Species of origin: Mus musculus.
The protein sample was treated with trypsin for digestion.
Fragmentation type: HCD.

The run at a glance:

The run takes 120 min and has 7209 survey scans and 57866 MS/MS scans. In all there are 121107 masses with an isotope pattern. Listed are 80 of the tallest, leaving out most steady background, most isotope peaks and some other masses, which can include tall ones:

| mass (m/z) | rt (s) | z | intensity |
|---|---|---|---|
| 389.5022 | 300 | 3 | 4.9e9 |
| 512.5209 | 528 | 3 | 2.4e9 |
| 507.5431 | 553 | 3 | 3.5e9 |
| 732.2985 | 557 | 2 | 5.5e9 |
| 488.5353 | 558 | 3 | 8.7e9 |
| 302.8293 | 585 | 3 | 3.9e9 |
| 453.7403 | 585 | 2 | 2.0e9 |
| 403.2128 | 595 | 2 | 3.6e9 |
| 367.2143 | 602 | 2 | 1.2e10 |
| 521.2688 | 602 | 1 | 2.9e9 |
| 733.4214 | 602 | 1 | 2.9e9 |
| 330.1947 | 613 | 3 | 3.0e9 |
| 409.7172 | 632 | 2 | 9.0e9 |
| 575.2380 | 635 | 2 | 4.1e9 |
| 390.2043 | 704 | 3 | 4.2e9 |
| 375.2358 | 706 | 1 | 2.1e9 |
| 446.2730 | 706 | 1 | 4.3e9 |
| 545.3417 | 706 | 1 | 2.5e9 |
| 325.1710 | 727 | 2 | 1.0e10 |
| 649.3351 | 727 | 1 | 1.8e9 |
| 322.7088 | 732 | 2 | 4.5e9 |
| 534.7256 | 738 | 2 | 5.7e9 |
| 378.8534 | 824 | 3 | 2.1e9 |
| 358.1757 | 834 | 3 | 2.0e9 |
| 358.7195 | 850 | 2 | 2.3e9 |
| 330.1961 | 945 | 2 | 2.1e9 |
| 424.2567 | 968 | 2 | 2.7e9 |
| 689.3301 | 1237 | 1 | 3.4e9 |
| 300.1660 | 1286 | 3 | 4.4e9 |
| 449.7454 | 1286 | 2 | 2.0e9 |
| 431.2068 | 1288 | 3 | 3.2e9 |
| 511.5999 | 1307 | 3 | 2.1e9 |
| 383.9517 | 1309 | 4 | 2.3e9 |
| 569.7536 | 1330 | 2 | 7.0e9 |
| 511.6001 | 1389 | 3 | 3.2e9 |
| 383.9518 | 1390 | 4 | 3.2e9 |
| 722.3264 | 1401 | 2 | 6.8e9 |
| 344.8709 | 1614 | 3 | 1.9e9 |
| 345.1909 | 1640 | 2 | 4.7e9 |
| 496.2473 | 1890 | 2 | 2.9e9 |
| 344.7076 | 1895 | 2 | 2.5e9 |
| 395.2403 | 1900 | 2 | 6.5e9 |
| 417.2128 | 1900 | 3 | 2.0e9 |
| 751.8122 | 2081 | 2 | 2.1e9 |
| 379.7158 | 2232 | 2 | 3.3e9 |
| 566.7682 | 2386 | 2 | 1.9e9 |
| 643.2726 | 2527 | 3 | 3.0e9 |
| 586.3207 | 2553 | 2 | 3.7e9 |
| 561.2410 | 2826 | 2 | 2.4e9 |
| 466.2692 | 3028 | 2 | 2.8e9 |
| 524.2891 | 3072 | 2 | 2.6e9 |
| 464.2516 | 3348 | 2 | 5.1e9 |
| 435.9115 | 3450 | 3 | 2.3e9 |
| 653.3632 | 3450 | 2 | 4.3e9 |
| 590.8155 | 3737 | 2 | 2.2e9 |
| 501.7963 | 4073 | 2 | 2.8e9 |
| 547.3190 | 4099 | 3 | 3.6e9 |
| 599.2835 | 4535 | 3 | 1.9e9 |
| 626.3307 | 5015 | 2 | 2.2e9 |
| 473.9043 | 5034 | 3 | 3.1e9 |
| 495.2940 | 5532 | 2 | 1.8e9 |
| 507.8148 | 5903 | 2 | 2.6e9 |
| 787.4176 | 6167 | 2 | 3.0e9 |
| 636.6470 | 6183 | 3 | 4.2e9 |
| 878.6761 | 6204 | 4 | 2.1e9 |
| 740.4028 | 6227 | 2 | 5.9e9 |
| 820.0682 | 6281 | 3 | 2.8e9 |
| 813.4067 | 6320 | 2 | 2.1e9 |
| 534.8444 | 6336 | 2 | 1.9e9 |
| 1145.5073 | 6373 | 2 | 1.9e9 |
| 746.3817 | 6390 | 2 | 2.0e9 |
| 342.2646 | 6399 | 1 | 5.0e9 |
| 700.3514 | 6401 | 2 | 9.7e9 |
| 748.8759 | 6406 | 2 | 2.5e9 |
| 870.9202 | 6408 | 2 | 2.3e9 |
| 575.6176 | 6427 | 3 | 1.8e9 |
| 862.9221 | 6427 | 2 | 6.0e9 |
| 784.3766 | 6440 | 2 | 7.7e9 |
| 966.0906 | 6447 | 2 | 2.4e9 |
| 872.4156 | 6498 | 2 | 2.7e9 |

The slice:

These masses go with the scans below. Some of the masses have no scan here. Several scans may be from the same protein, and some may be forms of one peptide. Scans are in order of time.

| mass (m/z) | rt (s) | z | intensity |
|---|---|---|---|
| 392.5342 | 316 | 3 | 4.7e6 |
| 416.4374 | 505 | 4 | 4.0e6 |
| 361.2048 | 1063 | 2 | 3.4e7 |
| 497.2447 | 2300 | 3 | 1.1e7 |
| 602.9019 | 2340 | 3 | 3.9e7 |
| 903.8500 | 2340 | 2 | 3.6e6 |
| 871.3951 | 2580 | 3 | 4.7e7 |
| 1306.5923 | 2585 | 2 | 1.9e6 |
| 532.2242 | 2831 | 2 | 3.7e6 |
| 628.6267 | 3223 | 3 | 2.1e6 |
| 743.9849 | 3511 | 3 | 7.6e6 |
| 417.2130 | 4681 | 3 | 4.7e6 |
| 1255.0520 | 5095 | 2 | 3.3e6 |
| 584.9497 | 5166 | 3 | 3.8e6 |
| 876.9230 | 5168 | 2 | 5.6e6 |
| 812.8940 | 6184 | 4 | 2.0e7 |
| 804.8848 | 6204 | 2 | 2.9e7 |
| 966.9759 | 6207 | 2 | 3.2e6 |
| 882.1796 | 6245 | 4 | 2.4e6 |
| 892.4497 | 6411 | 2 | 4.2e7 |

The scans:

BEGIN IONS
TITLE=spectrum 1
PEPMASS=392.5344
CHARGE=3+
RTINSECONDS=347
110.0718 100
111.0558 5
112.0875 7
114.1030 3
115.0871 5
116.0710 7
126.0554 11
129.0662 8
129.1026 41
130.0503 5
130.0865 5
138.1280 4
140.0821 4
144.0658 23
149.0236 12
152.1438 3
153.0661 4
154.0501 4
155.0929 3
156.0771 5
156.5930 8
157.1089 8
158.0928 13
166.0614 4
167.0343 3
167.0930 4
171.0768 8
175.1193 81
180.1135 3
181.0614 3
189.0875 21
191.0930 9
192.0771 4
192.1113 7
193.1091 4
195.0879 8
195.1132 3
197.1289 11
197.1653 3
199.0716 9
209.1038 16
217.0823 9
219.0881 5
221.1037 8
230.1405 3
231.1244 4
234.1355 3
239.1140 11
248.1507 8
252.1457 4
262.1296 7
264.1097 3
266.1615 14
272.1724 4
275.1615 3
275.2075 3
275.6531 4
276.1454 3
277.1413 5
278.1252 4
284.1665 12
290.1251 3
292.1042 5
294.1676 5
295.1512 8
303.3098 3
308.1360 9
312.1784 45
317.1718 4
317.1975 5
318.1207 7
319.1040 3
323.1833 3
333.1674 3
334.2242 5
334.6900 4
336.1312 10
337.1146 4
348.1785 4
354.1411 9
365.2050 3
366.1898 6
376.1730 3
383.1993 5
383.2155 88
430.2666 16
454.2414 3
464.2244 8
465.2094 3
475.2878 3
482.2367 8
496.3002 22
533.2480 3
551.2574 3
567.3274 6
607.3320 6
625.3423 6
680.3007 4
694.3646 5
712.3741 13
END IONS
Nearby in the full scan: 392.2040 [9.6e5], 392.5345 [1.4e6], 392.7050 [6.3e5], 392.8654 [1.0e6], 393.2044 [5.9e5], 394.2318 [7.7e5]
Likeliest peptide: DT(-h2o)HKSEIAHR
Confidence: toss-up
Not ruled out: D(-h2o)THKSEIAHR, long shot
The peaks do not settle the modification site.
Protein: Albumin (ALB, P02769, Bos taurus), a common contaminant
Labelled peaks, assuming the first:
imm H	110.0718
imm R-17	112.0875
y2^2+	156.5930
y1-18	157.1089
y1-17	158.0928
a2	171.0768
y1	175.1193
b2-18	181.0614
int(SE-28)	189.0875
y3^2+	192.1113
int(T(-h2o)H-28)	193.1091
b2	199.0716
int(AH)	209.1038
int(SE)	217.0823
int(T(-h2o)H)	221.1037
int(HK)	266.1615
y2-18	294.1676
y2-17	295.1512
a3	308.1360
y2	312.1784
b3-18	318.1207
b3	336.1312
y6-17^2+	348.1785
y3-18	365.2050
y3-17	366.1898
y3	383.2155
b4	464.2244
int(HKSE)	482.2367
y4	496.3002
b5-18	533.2480
b5	551.2574
y5-18	607.3320
y5	625.3423
b6	680.3007
y6-18	694.3646
y6	712.3741

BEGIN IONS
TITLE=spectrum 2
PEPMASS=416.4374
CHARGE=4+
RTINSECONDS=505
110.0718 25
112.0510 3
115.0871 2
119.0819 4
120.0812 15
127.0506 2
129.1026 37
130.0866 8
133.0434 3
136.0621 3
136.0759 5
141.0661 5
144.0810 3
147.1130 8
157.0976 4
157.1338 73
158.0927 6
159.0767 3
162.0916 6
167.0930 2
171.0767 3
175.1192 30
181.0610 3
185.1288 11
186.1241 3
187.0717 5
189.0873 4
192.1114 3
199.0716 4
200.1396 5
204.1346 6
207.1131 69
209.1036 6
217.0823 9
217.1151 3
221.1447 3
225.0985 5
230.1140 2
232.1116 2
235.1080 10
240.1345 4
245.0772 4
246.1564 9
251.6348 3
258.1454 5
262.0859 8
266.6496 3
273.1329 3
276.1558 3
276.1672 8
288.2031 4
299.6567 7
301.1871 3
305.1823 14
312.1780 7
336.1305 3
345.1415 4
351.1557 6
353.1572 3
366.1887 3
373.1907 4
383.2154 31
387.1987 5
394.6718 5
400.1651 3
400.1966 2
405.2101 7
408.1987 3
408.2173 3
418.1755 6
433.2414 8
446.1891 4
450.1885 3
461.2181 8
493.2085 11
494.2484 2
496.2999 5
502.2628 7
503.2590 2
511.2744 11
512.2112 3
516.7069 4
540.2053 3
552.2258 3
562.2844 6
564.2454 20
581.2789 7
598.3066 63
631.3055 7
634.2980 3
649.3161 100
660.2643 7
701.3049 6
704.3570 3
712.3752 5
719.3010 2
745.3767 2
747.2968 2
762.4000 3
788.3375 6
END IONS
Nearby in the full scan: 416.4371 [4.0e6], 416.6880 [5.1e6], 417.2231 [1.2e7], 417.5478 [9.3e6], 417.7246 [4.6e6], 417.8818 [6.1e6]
Likeliest peptide: AKTC(cam)VADESHAGC(cam)EK
Confidence: near certain
Protein: Albumin (ALB, P02769, Bos taurus), a common contaminant
Labelled peaks:
imm H	110.0718
y1-18	129.1026
y1-17	130.0866
imm C(cam)	133.0434
y1	147.1130
b2	200.1396
y2-18	258.1454
y2	276.1558
b3	301.1871
y6^2+	351.1557
y7^2+	394.6718
y3-18	418.1755
y8-18^2+	450.1885
b4	461.2181
y4	493.2085
y9^2+	516.7069
y10^2+	552.2258
y5	564.2454
y6	701.3049
y7	788.3375

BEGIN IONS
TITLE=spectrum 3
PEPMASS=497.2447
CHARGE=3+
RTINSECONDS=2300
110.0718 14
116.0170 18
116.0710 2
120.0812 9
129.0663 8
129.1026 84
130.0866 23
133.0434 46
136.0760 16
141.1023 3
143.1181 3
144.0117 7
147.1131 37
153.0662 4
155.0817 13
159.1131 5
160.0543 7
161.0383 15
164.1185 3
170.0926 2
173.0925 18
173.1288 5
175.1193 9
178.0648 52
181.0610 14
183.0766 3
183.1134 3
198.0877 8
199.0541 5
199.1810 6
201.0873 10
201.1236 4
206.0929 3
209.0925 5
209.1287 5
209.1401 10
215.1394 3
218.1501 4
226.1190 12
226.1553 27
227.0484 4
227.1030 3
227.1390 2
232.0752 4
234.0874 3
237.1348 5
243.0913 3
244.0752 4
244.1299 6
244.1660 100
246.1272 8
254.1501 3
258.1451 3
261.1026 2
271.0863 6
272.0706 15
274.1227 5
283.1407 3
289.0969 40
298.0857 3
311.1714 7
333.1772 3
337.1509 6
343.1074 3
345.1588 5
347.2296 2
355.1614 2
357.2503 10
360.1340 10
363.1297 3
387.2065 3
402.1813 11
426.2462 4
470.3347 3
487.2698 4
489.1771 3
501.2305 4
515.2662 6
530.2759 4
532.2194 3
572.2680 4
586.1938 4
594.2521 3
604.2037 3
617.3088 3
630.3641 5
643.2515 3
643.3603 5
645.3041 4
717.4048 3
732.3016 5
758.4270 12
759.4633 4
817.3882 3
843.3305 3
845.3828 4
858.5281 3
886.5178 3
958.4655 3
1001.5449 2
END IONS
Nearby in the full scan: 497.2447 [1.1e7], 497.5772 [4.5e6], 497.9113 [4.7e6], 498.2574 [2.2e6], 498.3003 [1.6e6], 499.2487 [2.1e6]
Likeliest peptide: C(cam)QAEDKGAC(cam)LLPK
Confidence: near certain
Protein: Albumin (ALB, P02769, Bos taurus), a common contaminant
Labelled peaks:
y1-18	129.1026
y1-17	130.0866
a1	133.0434
y1	147.1131
y2-18	226.1553
y2-17	227.1390
y2	244.1660
a2	261.1026
b2-18	271.0863
b2-17	272.0706
b2	289.0969
b3-17	343.1074
int(AC(cam)L)	345.1588
y3	357.2503
b3	360.1340
int(C(cam)LL)	387.2065
int(GAC(cam)L)	402.1813
y4	470.3347
b4	489.1771
b5-18	586.1938
b5	604.2037
y5	630.3641
b6	732.3016
y7	758.4270
b8-17	843.3305
y8	886.5178
y9	1001.5449

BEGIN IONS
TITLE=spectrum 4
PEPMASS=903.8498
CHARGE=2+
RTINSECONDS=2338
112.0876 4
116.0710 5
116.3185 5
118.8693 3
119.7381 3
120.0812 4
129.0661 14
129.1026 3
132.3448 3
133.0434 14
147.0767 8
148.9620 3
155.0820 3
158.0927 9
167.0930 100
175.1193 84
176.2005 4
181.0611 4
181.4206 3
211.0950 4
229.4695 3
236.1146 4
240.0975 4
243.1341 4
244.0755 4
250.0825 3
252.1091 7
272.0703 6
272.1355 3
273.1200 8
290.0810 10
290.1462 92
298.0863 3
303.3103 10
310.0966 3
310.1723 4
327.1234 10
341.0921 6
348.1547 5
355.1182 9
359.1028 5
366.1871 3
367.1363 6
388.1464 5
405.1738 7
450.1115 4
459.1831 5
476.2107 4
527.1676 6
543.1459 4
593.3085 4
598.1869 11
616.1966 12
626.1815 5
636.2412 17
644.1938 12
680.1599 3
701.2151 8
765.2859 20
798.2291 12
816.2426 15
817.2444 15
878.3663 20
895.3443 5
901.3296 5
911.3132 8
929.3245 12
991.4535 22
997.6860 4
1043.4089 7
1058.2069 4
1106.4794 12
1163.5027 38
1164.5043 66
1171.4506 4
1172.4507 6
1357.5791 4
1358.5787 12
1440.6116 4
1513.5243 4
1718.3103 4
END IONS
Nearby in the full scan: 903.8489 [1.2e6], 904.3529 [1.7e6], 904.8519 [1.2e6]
Likeliest peptide: EC(cam)C(cam)H(cam)GDLLEC(cam)ADDR
Confidence: very likely
Protein: Albumin (ALB, P02769, Bos taurus), a common contaminant
Labelled peaks:
imm R-17	112.0876
imm C(cam)	133.0434
y1-17	158.0927
y1	175.1193
int(LE)	243.1341
int(H(cam)G)	252.1091
b2-18	272.0703
y2-18	272.1355
y2-17	273.1200
b2	290.0810
y2	290.1462
int(C(cam)H(cam)-28)	327.1234
int(C(cam)H(cam))	355.1182
int(H(cam)GD)	367.1363
y3-17	388.1464
y3	405.1738
b3	450.1115
y4-17	459.1831
y4	476.2107
int(C(cam)H(cam)GD)	527.1676
a4	616.1966
b4-18	626.1815
y5	636.2412
b4	644.1938
b5	701.2151
y6	765.2859
b6-18	798.2291
b6	816.2426
b6 isotope	817.2444
y7	878.3663
a7	901.3296
b7-18	911.3132
b7	929.3245
y8	991.4535
y9	1106.4794
y10	1163.5027
b9	1171.4506
y11	1357.5791

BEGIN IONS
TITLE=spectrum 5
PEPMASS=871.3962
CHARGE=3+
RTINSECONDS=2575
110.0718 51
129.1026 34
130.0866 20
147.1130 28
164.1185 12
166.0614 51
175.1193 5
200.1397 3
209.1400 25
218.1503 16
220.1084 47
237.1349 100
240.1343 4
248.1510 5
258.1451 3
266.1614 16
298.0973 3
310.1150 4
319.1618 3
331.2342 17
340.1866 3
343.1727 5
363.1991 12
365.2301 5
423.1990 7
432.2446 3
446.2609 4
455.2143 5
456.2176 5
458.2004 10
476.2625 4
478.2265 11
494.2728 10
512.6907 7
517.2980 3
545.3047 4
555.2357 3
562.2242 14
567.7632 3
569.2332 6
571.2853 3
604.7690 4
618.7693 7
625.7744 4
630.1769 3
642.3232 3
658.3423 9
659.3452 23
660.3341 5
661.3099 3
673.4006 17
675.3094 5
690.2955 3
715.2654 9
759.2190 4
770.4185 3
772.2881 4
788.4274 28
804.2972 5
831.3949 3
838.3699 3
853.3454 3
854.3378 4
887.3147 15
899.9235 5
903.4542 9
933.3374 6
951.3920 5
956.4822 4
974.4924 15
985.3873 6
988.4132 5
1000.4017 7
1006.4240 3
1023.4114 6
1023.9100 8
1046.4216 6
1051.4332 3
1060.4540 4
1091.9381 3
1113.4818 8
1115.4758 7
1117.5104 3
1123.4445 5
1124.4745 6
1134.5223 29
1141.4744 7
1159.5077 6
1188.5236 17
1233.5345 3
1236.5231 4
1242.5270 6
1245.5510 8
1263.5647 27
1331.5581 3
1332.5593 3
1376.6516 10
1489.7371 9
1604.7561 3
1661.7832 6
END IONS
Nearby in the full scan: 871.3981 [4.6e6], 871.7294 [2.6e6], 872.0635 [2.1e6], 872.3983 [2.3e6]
Likeliest peptide: VHKEC(cam)C(cam)HGDLLEC(cam)ADDRADLAK
Confidence: near certain
Protein: Albumin (ALB, P02769, Bos taurus), a common contaminant
Labelled peaks:
imm H	110.0718
y1-18	129.1026
y1-17	130.0866
y1	147.1130
y2-18	200.1397
a2	209.1400
y2	218.1503
b2	237.1349
int(KE-18)	240.1343
int(KE)	258.1451
int(HK)	266.1614
int(C(cam)H)	298.0973
int(HGD)	310.1150
y3	331.2342
int(DRA)	343.1727
b3	365.2301
int(HGDL)	423.1990
y4	446.2609
int(ADDR)	458.2004
b4-18	476.2625
b4	494.2728
y5	517.2980
int(HKEC(cam))	555.2357
b9^2+	562.2242
y10^2+	567.7632
b10^2+	618.7693
y6	673.4006
b11^2+	675.3094
y7-18	770.4185
y7	788.4274
y15^2+	831.3949
y21^3+	838.3699
y16^2+	899.9235
y8	903.4542
b7	951.3920
y9-18	956.4822
y9	974.4924
y18-17^2+	1051.4332
y19-18^2+	1115.4758
b9	1123.4445
y19^2+	1124.4745
y10	1134.5223
b19^2+	1141.4744
y20^2+	1188.5236
b21^2+	1233.5345
b10	1236.5231
y11-18	1245.5510
y11	1263.5647
y12	1376.6516
y13	1489.7371
y14	1604.7561
y15	1661.7832

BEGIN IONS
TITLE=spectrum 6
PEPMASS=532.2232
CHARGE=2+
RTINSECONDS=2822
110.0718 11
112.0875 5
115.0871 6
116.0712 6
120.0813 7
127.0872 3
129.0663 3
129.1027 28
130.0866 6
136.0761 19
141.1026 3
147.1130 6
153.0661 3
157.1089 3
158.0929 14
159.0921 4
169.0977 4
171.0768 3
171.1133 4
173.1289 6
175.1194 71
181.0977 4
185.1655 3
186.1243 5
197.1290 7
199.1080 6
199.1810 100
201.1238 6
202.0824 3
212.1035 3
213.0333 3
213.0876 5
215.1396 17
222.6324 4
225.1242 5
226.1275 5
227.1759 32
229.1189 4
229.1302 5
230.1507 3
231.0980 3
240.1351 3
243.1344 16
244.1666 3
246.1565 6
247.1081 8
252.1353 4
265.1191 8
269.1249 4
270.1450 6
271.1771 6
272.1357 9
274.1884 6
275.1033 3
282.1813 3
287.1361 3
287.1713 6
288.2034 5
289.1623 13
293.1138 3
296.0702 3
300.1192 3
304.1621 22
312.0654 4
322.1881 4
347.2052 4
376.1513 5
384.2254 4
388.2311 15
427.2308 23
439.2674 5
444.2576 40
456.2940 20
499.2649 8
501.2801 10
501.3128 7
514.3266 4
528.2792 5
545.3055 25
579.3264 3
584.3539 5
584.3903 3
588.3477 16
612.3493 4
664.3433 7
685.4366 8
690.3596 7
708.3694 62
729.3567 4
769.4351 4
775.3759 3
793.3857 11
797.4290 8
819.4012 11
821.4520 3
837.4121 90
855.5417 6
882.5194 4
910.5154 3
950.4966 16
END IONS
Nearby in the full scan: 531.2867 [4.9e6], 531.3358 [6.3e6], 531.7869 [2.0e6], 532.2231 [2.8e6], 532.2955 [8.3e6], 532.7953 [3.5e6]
Likeliest peptide: unassigned

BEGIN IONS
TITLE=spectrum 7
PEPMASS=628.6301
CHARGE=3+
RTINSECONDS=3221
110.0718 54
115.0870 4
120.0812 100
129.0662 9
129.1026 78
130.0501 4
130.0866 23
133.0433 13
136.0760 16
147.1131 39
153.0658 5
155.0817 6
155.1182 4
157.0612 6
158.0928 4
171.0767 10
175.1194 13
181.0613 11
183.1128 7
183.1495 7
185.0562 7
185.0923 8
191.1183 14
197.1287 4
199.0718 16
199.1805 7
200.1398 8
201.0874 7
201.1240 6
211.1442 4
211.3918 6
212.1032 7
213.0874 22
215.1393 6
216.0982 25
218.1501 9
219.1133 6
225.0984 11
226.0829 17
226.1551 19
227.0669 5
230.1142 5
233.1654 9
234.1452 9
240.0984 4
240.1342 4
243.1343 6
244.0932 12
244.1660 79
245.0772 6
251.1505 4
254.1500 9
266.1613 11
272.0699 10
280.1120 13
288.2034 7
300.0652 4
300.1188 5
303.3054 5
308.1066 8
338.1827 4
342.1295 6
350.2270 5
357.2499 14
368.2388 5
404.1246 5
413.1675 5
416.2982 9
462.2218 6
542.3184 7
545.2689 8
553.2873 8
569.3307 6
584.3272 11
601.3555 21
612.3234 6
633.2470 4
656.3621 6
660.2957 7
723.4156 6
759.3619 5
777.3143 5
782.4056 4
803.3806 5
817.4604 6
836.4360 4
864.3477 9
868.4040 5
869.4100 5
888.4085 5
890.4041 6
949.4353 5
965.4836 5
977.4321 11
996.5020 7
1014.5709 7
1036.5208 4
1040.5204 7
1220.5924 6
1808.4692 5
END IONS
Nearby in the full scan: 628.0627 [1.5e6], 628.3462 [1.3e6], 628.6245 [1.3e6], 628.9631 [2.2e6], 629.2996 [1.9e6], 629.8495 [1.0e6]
Likeliest peptide: NEC(cam)FLSHKD(-h2o)DSPDLPK
Confidence: toss-up
Not ruled out: NEC(cam)FLSHKDD(-h2o)SPDLPK, toss-up
The peaks do not settle the modification site.
Protein: Albumin (ALB, P02769, Bos taurus), a common contaminant
Labelled peaks, assuming the first:
imm H	110.0718
imm F	120.0812
y1-18	129.1026
y1-17	130.0866
imm C(cam)	133.0433
y1	147.1131
a2	216.0982
b2-18	226.0829
y2-18	226.1551
b2-17	227.0669
b2	244.0932
y2	244.1660
int(DSP)	300.1188
int(LSH)	338.1827
y3	357.2499
b3	404.1246
y5	569.3307
y6	656.3621
y8	868.4040
y8 isotope	869.4100
y9	996.5020
y11	1220.5924

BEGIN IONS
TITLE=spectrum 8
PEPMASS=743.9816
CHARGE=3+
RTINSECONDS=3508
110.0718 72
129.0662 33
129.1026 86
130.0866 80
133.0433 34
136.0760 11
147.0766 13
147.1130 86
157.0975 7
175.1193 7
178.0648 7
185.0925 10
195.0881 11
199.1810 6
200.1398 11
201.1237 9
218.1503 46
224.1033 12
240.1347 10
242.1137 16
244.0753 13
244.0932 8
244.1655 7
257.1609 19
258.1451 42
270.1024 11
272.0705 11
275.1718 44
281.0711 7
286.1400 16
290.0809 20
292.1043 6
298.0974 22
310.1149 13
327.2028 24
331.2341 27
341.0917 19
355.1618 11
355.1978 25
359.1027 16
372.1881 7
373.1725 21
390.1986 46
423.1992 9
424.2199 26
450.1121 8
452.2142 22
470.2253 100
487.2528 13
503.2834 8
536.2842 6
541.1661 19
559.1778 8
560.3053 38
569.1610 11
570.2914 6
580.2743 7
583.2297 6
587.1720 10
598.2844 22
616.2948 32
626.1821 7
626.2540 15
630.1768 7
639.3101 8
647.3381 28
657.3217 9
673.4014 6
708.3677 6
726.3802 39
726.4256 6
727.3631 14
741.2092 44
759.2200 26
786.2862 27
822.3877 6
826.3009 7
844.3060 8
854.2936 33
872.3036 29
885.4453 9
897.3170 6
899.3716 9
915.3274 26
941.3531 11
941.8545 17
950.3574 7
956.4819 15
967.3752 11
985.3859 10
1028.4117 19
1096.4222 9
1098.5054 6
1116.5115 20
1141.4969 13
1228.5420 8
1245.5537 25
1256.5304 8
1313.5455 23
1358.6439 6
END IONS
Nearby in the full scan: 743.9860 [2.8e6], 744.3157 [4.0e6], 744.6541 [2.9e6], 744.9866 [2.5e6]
Likeliest peptide: EC(cam)C(cam)HGDLLEC(cam)AD(-h2o)DRADLAK
Confidence: toss-up
Not ruled out: EC(cam)C(cam)HGDLLEC(cam)ADD(-h2o)RADLAK, toss-up
The peaks do not settle the modification site.
Protein: Albumin (ALB, P02769, Bos taurus), a common contaminant
Labelled peaks, assuming the first:
imm H	110.0718
y1-18	129.1026
y1-17	130.0866
imm C(cam)	133.0433
y1	147.1130
int(HG)	195.0881
y2-18	200.1398
y2-17	201.1237
y2	218.1503
int(C(cam)H-28)	270.1024
b2-18	272.0705
int(GDL)	286.1400
b2	290.0809
int(C(cam)H)	298.0974
int(HGD)	310.1149
y3	331.2341
int(HGDL)	423.1992
b3	450.1121
a4	559.1778
b4-18	569.1610
b4	587.1720
b5-18	626.1821
y6	673.4014
y13-18^2+	727.3631
b6-18	741.2092
b6	759.2200
y15^2+	822.3877
a7	844.3060
b7-18	854.2936
b7	872.3036
y8	885.4453
b16-18^2+	941.3531
b16-18^2+ isotope	941.8545
b16^2+	950.3574
y9	956.4819
b8-18	967.3752
b8	985.3859
b9-18	1096.4222
y10-18	1098.5054
y10	1116.5115
y11	1245.5537
y12	1358.6439

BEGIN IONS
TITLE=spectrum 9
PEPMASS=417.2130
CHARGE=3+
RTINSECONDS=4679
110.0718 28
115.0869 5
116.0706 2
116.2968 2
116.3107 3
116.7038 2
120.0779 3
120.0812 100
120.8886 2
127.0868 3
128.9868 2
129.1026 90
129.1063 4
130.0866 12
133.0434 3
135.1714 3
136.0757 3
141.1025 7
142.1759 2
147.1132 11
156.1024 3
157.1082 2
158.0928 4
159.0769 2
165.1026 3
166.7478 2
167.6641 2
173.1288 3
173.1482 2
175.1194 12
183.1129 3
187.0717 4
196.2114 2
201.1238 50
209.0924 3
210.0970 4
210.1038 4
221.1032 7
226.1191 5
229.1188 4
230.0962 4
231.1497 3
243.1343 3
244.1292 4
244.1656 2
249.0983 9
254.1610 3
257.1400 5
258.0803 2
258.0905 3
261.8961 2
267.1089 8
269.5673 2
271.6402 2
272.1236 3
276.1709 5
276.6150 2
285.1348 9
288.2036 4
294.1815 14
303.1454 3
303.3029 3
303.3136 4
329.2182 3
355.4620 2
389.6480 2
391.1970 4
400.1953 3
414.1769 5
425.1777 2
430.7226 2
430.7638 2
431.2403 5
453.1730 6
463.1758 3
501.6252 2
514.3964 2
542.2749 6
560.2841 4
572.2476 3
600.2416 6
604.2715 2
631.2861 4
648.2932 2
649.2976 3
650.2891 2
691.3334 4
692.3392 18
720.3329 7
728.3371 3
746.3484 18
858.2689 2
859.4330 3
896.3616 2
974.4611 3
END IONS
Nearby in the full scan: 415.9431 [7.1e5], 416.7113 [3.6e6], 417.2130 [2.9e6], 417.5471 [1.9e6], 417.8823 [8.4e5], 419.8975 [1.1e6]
Likeliest peptide: FKDLGEEHFK
Confidence: near certain
Protein: Albumin (ALB, P02769, Bos taurus), a common contaminant
Labelled peaks:
imm H	110.0718
imm F	120.0812
y1-18	129.1026
y1-17	130.0866
y1	147.1132
b4-17^2+	244.1292
y4-18^2+	271.6402
b2	276.1709
y2	294.1815
b3	391.1970
int(EHF)	414.1769
y3	431.2403
int(GEEH)	453.1730
y4-18	542.2749
y4	560.2841
y6-18	728.3371
y6	746.3484
y7	859.4330
y8	974.4611

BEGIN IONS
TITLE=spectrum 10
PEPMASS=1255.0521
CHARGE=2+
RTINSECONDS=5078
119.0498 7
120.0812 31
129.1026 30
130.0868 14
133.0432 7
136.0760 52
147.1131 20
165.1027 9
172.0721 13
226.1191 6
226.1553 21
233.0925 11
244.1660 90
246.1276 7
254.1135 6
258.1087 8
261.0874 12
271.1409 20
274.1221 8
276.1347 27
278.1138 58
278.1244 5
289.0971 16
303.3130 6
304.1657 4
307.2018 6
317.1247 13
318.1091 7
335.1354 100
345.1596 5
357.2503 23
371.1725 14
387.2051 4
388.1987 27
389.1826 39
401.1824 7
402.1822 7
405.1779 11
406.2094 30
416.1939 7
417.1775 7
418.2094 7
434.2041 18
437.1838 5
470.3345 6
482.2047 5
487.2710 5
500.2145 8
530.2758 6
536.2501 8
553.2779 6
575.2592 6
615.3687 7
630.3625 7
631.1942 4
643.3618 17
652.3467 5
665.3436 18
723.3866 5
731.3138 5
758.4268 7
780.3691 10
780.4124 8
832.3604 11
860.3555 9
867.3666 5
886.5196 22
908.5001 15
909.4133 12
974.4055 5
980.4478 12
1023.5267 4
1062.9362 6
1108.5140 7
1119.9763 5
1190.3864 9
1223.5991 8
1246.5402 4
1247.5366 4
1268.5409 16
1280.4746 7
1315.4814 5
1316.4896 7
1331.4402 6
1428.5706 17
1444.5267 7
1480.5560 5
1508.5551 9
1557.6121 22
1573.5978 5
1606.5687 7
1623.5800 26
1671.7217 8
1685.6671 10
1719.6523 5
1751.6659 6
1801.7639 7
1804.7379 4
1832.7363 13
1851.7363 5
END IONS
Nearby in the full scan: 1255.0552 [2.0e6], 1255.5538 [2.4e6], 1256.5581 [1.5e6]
Compared with scan 3, the neutral mass is about 1019.38 Da heavier. Recurring here: scan 3's y1, y2, y3, y4, y5, y7 and y8. Moved by the same mass: that scan's b5 to 1623.5800 (b13 here), b6 to 1751.6659 (b14 here).
Likeliest peptide: YNGVFQEC(cam)C(cam)QAEDKGAC(cam)LLPK and a sodium ion in place of a proton (+21.982 Da), position not fixed by the fragments
Confidence: very likely
Protein: Albumin (ALB, P02769, Bos taurus), a common contaminant
Labelled peaks:
imm F	120.0812
y1-18	129.1026
y1-17	130.0868
imm C(cam)	133.0432
imm Y	136.0760
y1	147.1131
int(NG)	172.0721
y2-18	226.1553
y2	244.1660
int(C(cam)L-28)	246.1276
int(QE)	258.1087
b2-17	261.0874
int(NGV)	271.1409
int(C(cam)L)	274.1221
int(FQ)	276.1347
b2	278.1138
int(C(cam)Q)	289.0971
int(GVF)	304.1657
b3-18	317.1247
b3-17	318.1091
b3	335.1354
int(AC(cam)L)	345.1596
y3	357.2503
int(C(cam)LL)	387.2051
int(GAC(cam)L)	402.1822
int(FQE)	405.1779
a4	406.2094
b4-18	416.1939
b4-17	417.1775
int(NGVF)	418.2094
b4	434.2041
y4	470.3345
y5	630.3625
y7	758.4268
y8	886.5196
y9	1023.5267
y11	1223.5991
p-17^2+	1246.5402
b13-17	1606.5687
b13	1623.5800
y14	1671.7217
b14	1751.6659

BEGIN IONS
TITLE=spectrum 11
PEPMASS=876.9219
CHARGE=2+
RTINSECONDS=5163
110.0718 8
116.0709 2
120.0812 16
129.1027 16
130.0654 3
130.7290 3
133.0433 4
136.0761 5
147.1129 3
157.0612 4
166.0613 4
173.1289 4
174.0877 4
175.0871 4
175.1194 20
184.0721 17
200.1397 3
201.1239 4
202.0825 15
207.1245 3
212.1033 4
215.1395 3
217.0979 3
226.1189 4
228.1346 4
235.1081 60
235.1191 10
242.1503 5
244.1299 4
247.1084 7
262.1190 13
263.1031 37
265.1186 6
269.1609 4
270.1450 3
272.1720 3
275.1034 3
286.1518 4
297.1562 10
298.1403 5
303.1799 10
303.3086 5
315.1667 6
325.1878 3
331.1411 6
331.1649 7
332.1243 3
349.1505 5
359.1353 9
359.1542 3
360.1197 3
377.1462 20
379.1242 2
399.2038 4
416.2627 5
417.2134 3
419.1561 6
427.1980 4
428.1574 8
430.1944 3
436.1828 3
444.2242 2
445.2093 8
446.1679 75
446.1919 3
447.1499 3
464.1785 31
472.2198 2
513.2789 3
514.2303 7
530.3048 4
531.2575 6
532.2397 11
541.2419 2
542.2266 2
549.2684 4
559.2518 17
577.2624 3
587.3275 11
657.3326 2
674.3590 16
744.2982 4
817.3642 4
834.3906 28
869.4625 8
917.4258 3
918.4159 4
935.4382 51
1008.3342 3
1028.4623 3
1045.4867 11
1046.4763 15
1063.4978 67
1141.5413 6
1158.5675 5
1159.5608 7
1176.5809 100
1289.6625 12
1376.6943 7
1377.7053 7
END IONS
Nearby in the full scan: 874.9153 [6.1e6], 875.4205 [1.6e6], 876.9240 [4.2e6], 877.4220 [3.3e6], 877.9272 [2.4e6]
Likeliest peptide: DFNSIIQTC(cam)SGNIQR
Confidence: near certain
Protein: Syntaxin-12 (Stx12, Q9ER00)
Labelled peaks:
imm F	120.0812
imm C(cam)	133.0433
int(SI-28)	173.1289
int(NS-28)	174.0877
y1	175.1194
int(NS-18)	184.0721
int(NI-28)	200.1397
int(SI)	201.1239
int(NS)	202.0825
int(NI)	228.1346
a2	235.1081
int(IQ)	242.1503
int(FN)	262.1190
b2	263.1031
y2-17	286.1518
int(NSI-18)	297.1562
y2	303.1799
int(NSI)	315.1667
a3	349.1505
b3-18	359.1353
b3-17	360.1197
b3	377.1462
y3	416.2627
a4	436.1828
b4-18	446.1679
b4-17	447.1499
b4	464.1785
y4-17	513.2789
y4	530.3048
a5	549.2684
b5-18	559.2518
b5	577.2624
y5	587.3275
y6-17	657.3326
y6	674.3590
y7-17	817.3642
y7	834.3906
y8-18	917.4258
y8-17	918.4159
y8	935.4382
y9-18	1045.4867
y9-17	1046.4763
y9	1063.4978
y10-18	1158.5675
y10-17	1159.5608
y10	1176.5809
y11	1289.6625
y12	1376.6943
y12 isotope	1377.7053

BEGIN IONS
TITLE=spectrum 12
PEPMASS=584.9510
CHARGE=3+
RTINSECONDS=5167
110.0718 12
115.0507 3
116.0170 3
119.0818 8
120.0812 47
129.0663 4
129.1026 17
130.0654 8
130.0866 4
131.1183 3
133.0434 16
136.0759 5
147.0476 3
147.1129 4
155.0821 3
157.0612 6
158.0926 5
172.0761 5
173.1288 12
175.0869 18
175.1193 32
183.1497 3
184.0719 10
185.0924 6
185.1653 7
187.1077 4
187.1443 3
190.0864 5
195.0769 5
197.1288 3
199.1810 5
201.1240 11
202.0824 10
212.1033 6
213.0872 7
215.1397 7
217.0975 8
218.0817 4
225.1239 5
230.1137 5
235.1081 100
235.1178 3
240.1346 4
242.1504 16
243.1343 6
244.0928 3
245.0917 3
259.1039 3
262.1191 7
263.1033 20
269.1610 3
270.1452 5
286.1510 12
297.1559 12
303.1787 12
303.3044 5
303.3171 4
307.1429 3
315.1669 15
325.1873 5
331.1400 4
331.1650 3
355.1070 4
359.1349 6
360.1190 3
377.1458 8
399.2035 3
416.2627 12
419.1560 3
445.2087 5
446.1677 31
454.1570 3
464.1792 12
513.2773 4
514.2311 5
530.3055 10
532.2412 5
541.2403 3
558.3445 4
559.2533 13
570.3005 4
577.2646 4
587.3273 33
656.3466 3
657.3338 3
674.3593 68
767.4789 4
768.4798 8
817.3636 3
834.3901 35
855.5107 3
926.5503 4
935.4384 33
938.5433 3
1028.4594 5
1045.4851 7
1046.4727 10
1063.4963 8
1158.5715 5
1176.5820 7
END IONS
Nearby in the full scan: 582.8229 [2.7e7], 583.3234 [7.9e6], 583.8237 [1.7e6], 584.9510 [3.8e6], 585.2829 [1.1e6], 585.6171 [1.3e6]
The same neutral mass as scan 11, at another charge and at about the same time. Recurring here: that scan's y3, y4, y5, y6, y7, y8, y9 and y10.
Likeliest peptide: DFNSIIQTC(cam)SGNIQR
Confidence: near certain
Protein: Syntaxin-12 (Stx12, Q9ER00)
Labelled peaks:
imm F	120.0812
imm C(cam)	133.0434
y1-17	158.0926
int(SI-28)	173.1288
y1	175.1193
int(NS-18)	184.0719
int(SI)	201.1240
int(NS)	202.0824
int(QT-18)	212.1033
int(QT)	230.1137
a2	235.1081
int(IQ)	242.1504
b2-18	245.0917
int(SGN)	259.1039
int(FN)	262.1191
b2	263.1033
y2-17	286.1510
int(NSI-18)	297.1559
y2	303.1787
int(NSI)	315.1669
b3-18	359.1349
b3-17	360.1190
b3	377.1458
y3	416.2627
b4-18	446.1677
b4	464.1792
y4-17	513.2773
y4	530.3055
b5-18	559.2533
y5-17	570.3005
b5	577.2646
y5	587.3273
y6-18	656.3466
y6-17	657.3338
y6	674.3593
y7-17	817.3636
y7	834.3901
y8	935.4384
y9-18	1045.4851
y9-17	1046.4727
y9	1063.4963
y10-18	1158.5715
y10	1176.5820

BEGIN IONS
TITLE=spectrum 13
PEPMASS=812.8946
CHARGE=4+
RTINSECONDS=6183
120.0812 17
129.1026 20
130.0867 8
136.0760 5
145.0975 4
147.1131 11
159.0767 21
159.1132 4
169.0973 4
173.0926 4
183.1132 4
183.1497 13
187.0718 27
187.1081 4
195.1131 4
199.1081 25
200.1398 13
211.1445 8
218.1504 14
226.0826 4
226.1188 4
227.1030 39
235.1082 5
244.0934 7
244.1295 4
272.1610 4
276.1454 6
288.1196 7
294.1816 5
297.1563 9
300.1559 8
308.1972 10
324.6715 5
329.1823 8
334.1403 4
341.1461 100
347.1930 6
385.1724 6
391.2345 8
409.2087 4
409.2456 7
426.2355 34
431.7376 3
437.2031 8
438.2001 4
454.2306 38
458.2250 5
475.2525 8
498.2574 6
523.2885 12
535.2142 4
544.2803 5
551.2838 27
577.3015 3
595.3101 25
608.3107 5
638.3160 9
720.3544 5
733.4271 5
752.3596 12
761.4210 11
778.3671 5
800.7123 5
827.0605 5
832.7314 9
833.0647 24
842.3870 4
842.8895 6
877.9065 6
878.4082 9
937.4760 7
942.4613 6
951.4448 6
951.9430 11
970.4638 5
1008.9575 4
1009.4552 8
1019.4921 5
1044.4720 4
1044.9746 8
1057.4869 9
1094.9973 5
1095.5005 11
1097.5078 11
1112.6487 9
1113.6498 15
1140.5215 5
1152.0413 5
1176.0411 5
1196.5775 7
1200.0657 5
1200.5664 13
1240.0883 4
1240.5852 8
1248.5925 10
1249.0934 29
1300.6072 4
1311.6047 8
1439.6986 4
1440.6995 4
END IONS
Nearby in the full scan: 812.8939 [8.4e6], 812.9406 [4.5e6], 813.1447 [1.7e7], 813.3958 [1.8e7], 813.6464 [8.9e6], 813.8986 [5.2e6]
Likeliest peptide: DAIPENLPPLTADFAEDKDVC(cam)K(cam)NYQEAK
Confidence: very likely
Protein: Albumin (ALB, P02769, Bos taurus), a common contaminant
Labelled peaks:
imm F	120.0812
y1-18	129.1026
y1-17	130.0867
imm Y	136.0760
y1	147.1131
a2	159.0767
b2	187.0718
y2-18	200.1398
y2	218.1504
a3	272.1610
int(TAD)	288.1196
b3	300.1559
int(LPP)	308.1972
y3-18	329.1823
int(ADF)	334.1403
int(PEN)	341.1461
y3	347.1930
int(PPLT)	409.2456
int(IPEN)	454.2306
y4-17	458.2250
y4	475.2525
int(PLTAD)	498.2574
int(NYQE)	535.2142
int(PENLP)	551.2838
int(PPLTAD)	595.3101
y5	638.3160
y11^2+	720.3544
y6	752.3596
y21^3+	832.7314
b22^3+	833.0647
y13^2+	842.3870
y13^2+ isotope	842.8895
y14^2+	877.9065
y14^2+ isotope	878.4082
y7	937.4760
y15^2+	951.4448
y15^2+ isotope	951.9430
y16^2+	1008.9575
y16^2+ isotope	1009.4552
y17^2+	1044.4720
y17^2+ isotope	1044.9746
y18^2+	1094.9973
y18^2+ isotope	1095.5005
y8	1097.5078
y9	1196.5775
y20^2+	1200.0657
y20^2+ isotope	1200.5664
b22-18^2+	1240.0883
b22-17^2+	1240.5852
y21^2+	1248.5925
b22^2+	1249.0934
y10	1311.6047
y11	1439.6986
y11 isotope	1440.6995

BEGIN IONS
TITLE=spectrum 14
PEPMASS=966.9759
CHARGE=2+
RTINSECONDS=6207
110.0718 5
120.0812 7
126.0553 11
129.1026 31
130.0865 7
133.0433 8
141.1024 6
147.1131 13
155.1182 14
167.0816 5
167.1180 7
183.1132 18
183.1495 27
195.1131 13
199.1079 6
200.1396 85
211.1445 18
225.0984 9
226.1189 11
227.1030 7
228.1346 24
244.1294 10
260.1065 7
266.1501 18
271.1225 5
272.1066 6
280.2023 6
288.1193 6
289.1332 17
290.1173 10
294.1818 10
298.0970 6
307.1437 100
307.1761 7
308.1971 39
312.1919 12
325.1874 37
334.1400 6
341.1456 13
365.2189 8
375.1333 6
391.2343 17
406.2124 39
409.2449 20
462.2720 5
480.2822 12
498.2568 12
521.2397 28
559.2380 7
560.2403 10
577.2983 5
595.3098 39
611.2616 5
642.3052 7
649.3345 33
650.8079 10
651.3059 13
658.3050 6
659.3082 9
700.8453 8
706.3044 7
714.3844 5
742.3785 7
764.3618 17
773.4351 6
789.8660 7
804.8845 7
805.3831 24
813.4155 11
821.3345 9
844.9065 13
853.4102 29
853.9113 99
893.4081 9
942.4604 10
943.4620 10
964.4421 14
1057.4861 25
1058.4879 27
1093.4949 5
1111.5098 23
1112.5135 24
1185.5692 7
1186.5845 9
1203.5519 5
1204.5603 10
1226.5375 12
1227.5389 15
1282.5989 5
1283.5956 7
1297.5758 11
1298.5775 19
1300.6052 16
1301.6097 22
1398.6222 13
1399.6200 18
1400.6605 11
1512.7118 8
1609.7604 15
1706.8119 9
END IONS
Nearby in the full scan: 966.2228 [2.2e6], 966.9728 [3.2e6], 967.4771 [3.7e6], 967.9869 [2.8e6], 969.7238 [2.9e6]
Likeliest peptide: NLPPLTADFAEDKDVC(cam)K
Confidence: near certain
Protein: Albumin (ALB, P02769, Bos taurus), a common contaminant
Labelled peaks:
imm F	120.0812
y1-18	129.1026
y1-17	130.0865
imm C(cam)	133.0433
y1	147.1131
a2	200.1396
b2	228.1346
int(TAD)	288.1193
y2-18	289.1332
y2-17	290.1173
int(PLT-18)	294.1818
y2	307.1437
b3-18	307.1761
int(LPP)	308.1971
int(PLT)	312.1919
b3	325.1874
int(ADF)	334.1400
int(DVC(cam))	375.1333
y3	406.2124
int(PPLT)	409.2449
int(PPLTA)	480.2822
int(PLTAD)	498.2568
y4	521.2397
int(PPLTAD)	595.3098
y5	649.3345
y6	764.3618
y14^2+	804.8845
y15^2+	853.4102
y7	893.4081
y8	964.4421
y9-18	1093.4949
y9	1111.5098
y9 isotope	1112.5135
y10	1226.5375
y10 isotope	1227.5389
y11	1297.5758
y12	1398.6222
y12 isotope	1399.6200

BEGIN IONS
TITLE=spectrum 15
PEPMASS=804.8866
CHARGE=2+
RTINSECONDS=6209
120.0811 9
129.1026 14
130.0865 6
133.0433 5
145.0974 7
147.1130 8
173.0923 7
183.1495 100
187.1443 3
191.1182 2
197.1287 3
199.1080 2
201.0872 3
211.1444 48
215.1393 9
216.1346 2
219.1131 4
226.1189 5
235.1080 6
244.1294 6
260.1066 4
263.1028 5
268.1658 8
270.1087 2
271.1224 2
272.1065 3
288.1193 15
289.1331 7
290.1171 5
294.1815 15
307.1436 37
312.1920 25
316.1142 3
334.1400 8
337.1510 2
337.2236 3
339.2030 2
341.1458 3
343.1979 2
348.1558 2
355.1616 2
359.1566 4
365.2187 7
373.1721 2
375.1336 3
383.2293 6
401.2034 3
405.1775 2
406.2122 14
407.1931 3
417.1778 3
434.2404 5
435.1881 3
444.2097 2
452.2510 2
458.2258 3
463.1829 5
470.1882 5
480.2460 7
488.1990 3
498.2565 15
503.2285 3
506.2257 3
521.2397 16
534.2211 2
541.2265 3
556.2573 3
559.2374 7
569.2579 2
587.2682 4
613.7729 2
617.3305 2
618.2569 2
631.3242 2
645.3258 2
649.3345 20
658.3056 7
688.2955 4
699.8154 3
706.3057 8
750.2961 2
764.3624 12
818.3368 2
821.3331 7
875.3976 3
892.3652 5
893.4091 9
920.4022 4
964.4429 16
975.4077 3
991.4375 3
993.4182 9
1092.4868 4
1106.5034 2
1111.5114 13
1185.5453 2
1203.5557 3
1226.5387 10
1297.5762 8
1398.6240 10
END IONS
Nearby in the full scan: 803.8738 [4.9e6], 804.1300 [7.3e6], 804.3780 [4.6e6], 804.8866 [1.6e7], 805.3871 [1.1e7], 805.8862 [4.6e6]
Compared with scan 14, this peptide measures about 324.18 Da lighter. Recurring here: scan 14's y5, y6, y7, y8, y9, y10, y11 and y12.
Likeliest peptide: PLTADFAEDKDVC(cam)K
Confidence: near certain
Protein: Albumin (ALB, P02769, Bos taurus), a common contaminant
Labelled peaks:
imm F	120.0811
y1-18	129.1026
y1-17	130.0865
imm C(cam)	133.0433
int(TA-28)	145.0974
y1	147.1130
int(TA)	173.0923
a2	183.1495
int(LT-28)	187.1443
int(FA-28)	191.1182
int(LT-18)	197.1287
int(AE)	201.0872
b2	211.1444
int(LT)	215.1393
int(DK-28)	216.1346
int(FA)	219.1131
int(DF-28)	235.1080
int(DK)	244.1294
int(VC(cam))	260.1066
int(DF)	263.1028
int(TAD-18)	270.1087
int(TAD)	288.1193
y2-18	289.1331
y2-17	290.1171
b3-18	294.1815
y2	307.1436
b3	312.1920
int(AED)	316.1142
int(ADF)	334.1400
int(KDV)	343.1979
int(FAE)	348.1558
int(EDK-18)	355.1616
int(DKD)	359.1566
b4-18	365.2187
int(EDK)	373.1721
int(DVC(cam))	375.1336
b4	383.2293
int(LTAD)	401.2034
int(ADFA)	405.1775
y3	406.2122
int(TADF)	435.1881
int(AEDK)	444.2097
int(DKDV)	458.2258
int(DFAE)	463.1829
b5-18	480.2460
int(EDKD)	488.1990
b5	498.2565
y4-18	503.2285
y4	521.2397
y9^2+	556.2573
y10^2+	613.7729
a6	617.3305
y5-18	631.3242
b6	645.3258
y5	649.3345
y12^2+	699.8154
y6	764.3624
y7-18	875.3976
y7	893.4091
y8	964.4429
y9	1111.5114
b11-18	1185.5453
b11	1203.5557
y10	1226.5387
y11	1297.5762
y12	1398.6240

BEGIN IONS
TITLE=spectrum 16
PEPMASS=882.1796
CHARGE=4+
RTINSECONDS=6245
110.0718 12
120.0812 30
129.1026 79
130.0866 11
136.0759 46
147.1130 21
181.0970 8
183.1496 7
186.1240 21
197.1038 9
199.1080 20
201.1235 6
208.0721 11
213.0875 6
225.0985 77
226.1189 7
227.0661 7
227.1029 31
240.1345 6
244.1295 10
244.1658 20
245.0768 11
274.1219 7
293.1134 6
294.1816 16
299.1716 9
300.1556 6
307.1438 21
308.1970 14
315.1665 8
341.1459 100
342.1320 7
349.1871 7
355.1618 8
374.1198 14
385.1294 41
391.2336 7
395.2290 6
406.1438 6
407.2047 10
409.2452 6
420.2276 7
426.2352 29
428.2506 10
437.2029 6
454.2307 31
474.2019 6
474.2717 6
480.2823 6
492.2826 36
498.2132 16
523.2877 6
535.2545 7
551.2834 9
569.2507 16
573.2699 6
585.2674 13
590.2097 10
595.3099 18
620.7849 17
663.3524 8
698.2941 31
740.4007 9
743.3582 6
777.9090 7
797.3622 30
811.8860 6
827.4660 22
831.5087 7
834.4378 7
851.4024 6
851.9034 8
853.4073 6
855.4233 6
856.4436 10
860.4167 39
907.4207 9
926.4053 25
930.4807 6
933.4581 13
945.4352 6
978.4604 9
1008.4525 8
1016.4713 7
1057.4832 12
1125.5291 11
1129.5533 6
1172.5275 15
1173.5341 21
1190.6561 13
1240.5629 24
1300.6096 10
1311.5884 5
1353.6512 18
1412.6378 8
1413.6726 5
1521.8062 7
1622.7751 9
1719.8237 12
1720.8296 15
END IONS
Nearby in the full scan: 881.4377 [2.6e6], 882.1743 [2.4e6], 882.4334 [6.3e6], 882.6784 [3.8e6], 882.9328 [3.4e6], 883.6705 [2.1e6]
Likeliest peptide: unidentified

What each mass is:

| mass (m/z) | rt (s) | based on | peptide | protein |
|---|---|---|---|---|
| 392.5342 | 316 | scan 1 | DT(-h2o)HKSEIAHR (site uncertain) | ALB of Bos taurus, a contaminant |
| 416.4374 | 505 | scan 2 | AKTC(cam)VADESHAGC(cam)EK | ALB of Bos taurus, a contaminant |
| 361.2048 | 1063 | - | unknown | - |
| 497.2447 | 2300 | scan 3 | C(cam)QAEDKGAC(cam)LLPK | ALB of Bos taurus, a contaminant |
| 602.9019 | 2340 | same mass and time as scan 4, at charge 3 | EC(cam)C(cam)H(cam)GDLLEC(cam)ADDR | ALB of Bos taurus, a contaminant |
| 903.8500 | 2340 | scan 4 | EC(cam)C(cam)H(cam)GDLLEC(cam)ADDR | ALB of Bos taurus, a contaminant |
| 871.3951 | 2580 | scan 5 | VHKEC(cam)C(cam)HGDLLEC(cam)ADDRADLAK | ALB of Bos taurus, a contaminant |
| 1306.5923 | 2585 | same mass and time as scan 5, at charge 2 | VHKEC(cam)C(cam)HGDLLEC(cam)ADDRADLAK | ALB of Bos taurus, a contaminant |
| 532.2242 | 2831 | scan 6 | unknown | - |
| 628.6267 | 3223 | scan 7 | NEC(cam)FLSHKD(-h2o)DSPDLPK (site uncertain) | ALB of Bos taurus, a contaminant |
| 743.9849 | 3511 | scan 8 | EC(cam)C(cam)HGDLLEC(cam)AD(-h2o)DRADLAK (site uncertain) | ALB of Bos taurus, a contaminant |
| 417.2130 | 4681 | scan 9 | FKDLGEEHFK | ALB of Bos taurus, a contaminant |
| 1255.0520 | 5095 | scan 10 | YNGVFQEC(cam)C(cam)QAEDKGAC(cam)LLPK + a sodium ion in place of a proton (+21.982 Da) (site open) | ALB of Bos taurus, a contaminant |
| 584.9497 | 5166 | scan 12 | DFNSIIQTC(cam)SGNIQR | Stx12 |
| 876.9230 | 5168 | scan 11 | DFNSIIQTC(cam)SGNIQR | Stx12 |
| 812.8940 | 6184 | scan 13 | DAIPENLPPLTADFAEDKDVC(cam)K(cam)NYQEAK | ALB of Bos taurus, a contaminant |
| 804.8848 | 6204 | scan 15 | PLTADFAEDKDVC(cam)K | ALB of Bos taurus, a contaminant |
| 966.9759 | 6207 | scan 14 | NLPPLTADFAEDKDVC(cam)K | ALB of Bos taurus, a contaminant |
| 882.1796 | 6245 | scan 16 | unknown | - |
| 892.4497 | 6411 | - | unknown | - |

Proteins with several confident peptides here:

- Scans 1, 2, 3, 4, 5, 7, 8, 9, 10, 13, 14 and 15: 12 peptides of Albumin (ALB, P02769, Bos taurus), a common contaminant. These scans cover residues 25-44, 74-88, 123-138, 184-204, 264-285 and 319-346 of its 607 residues.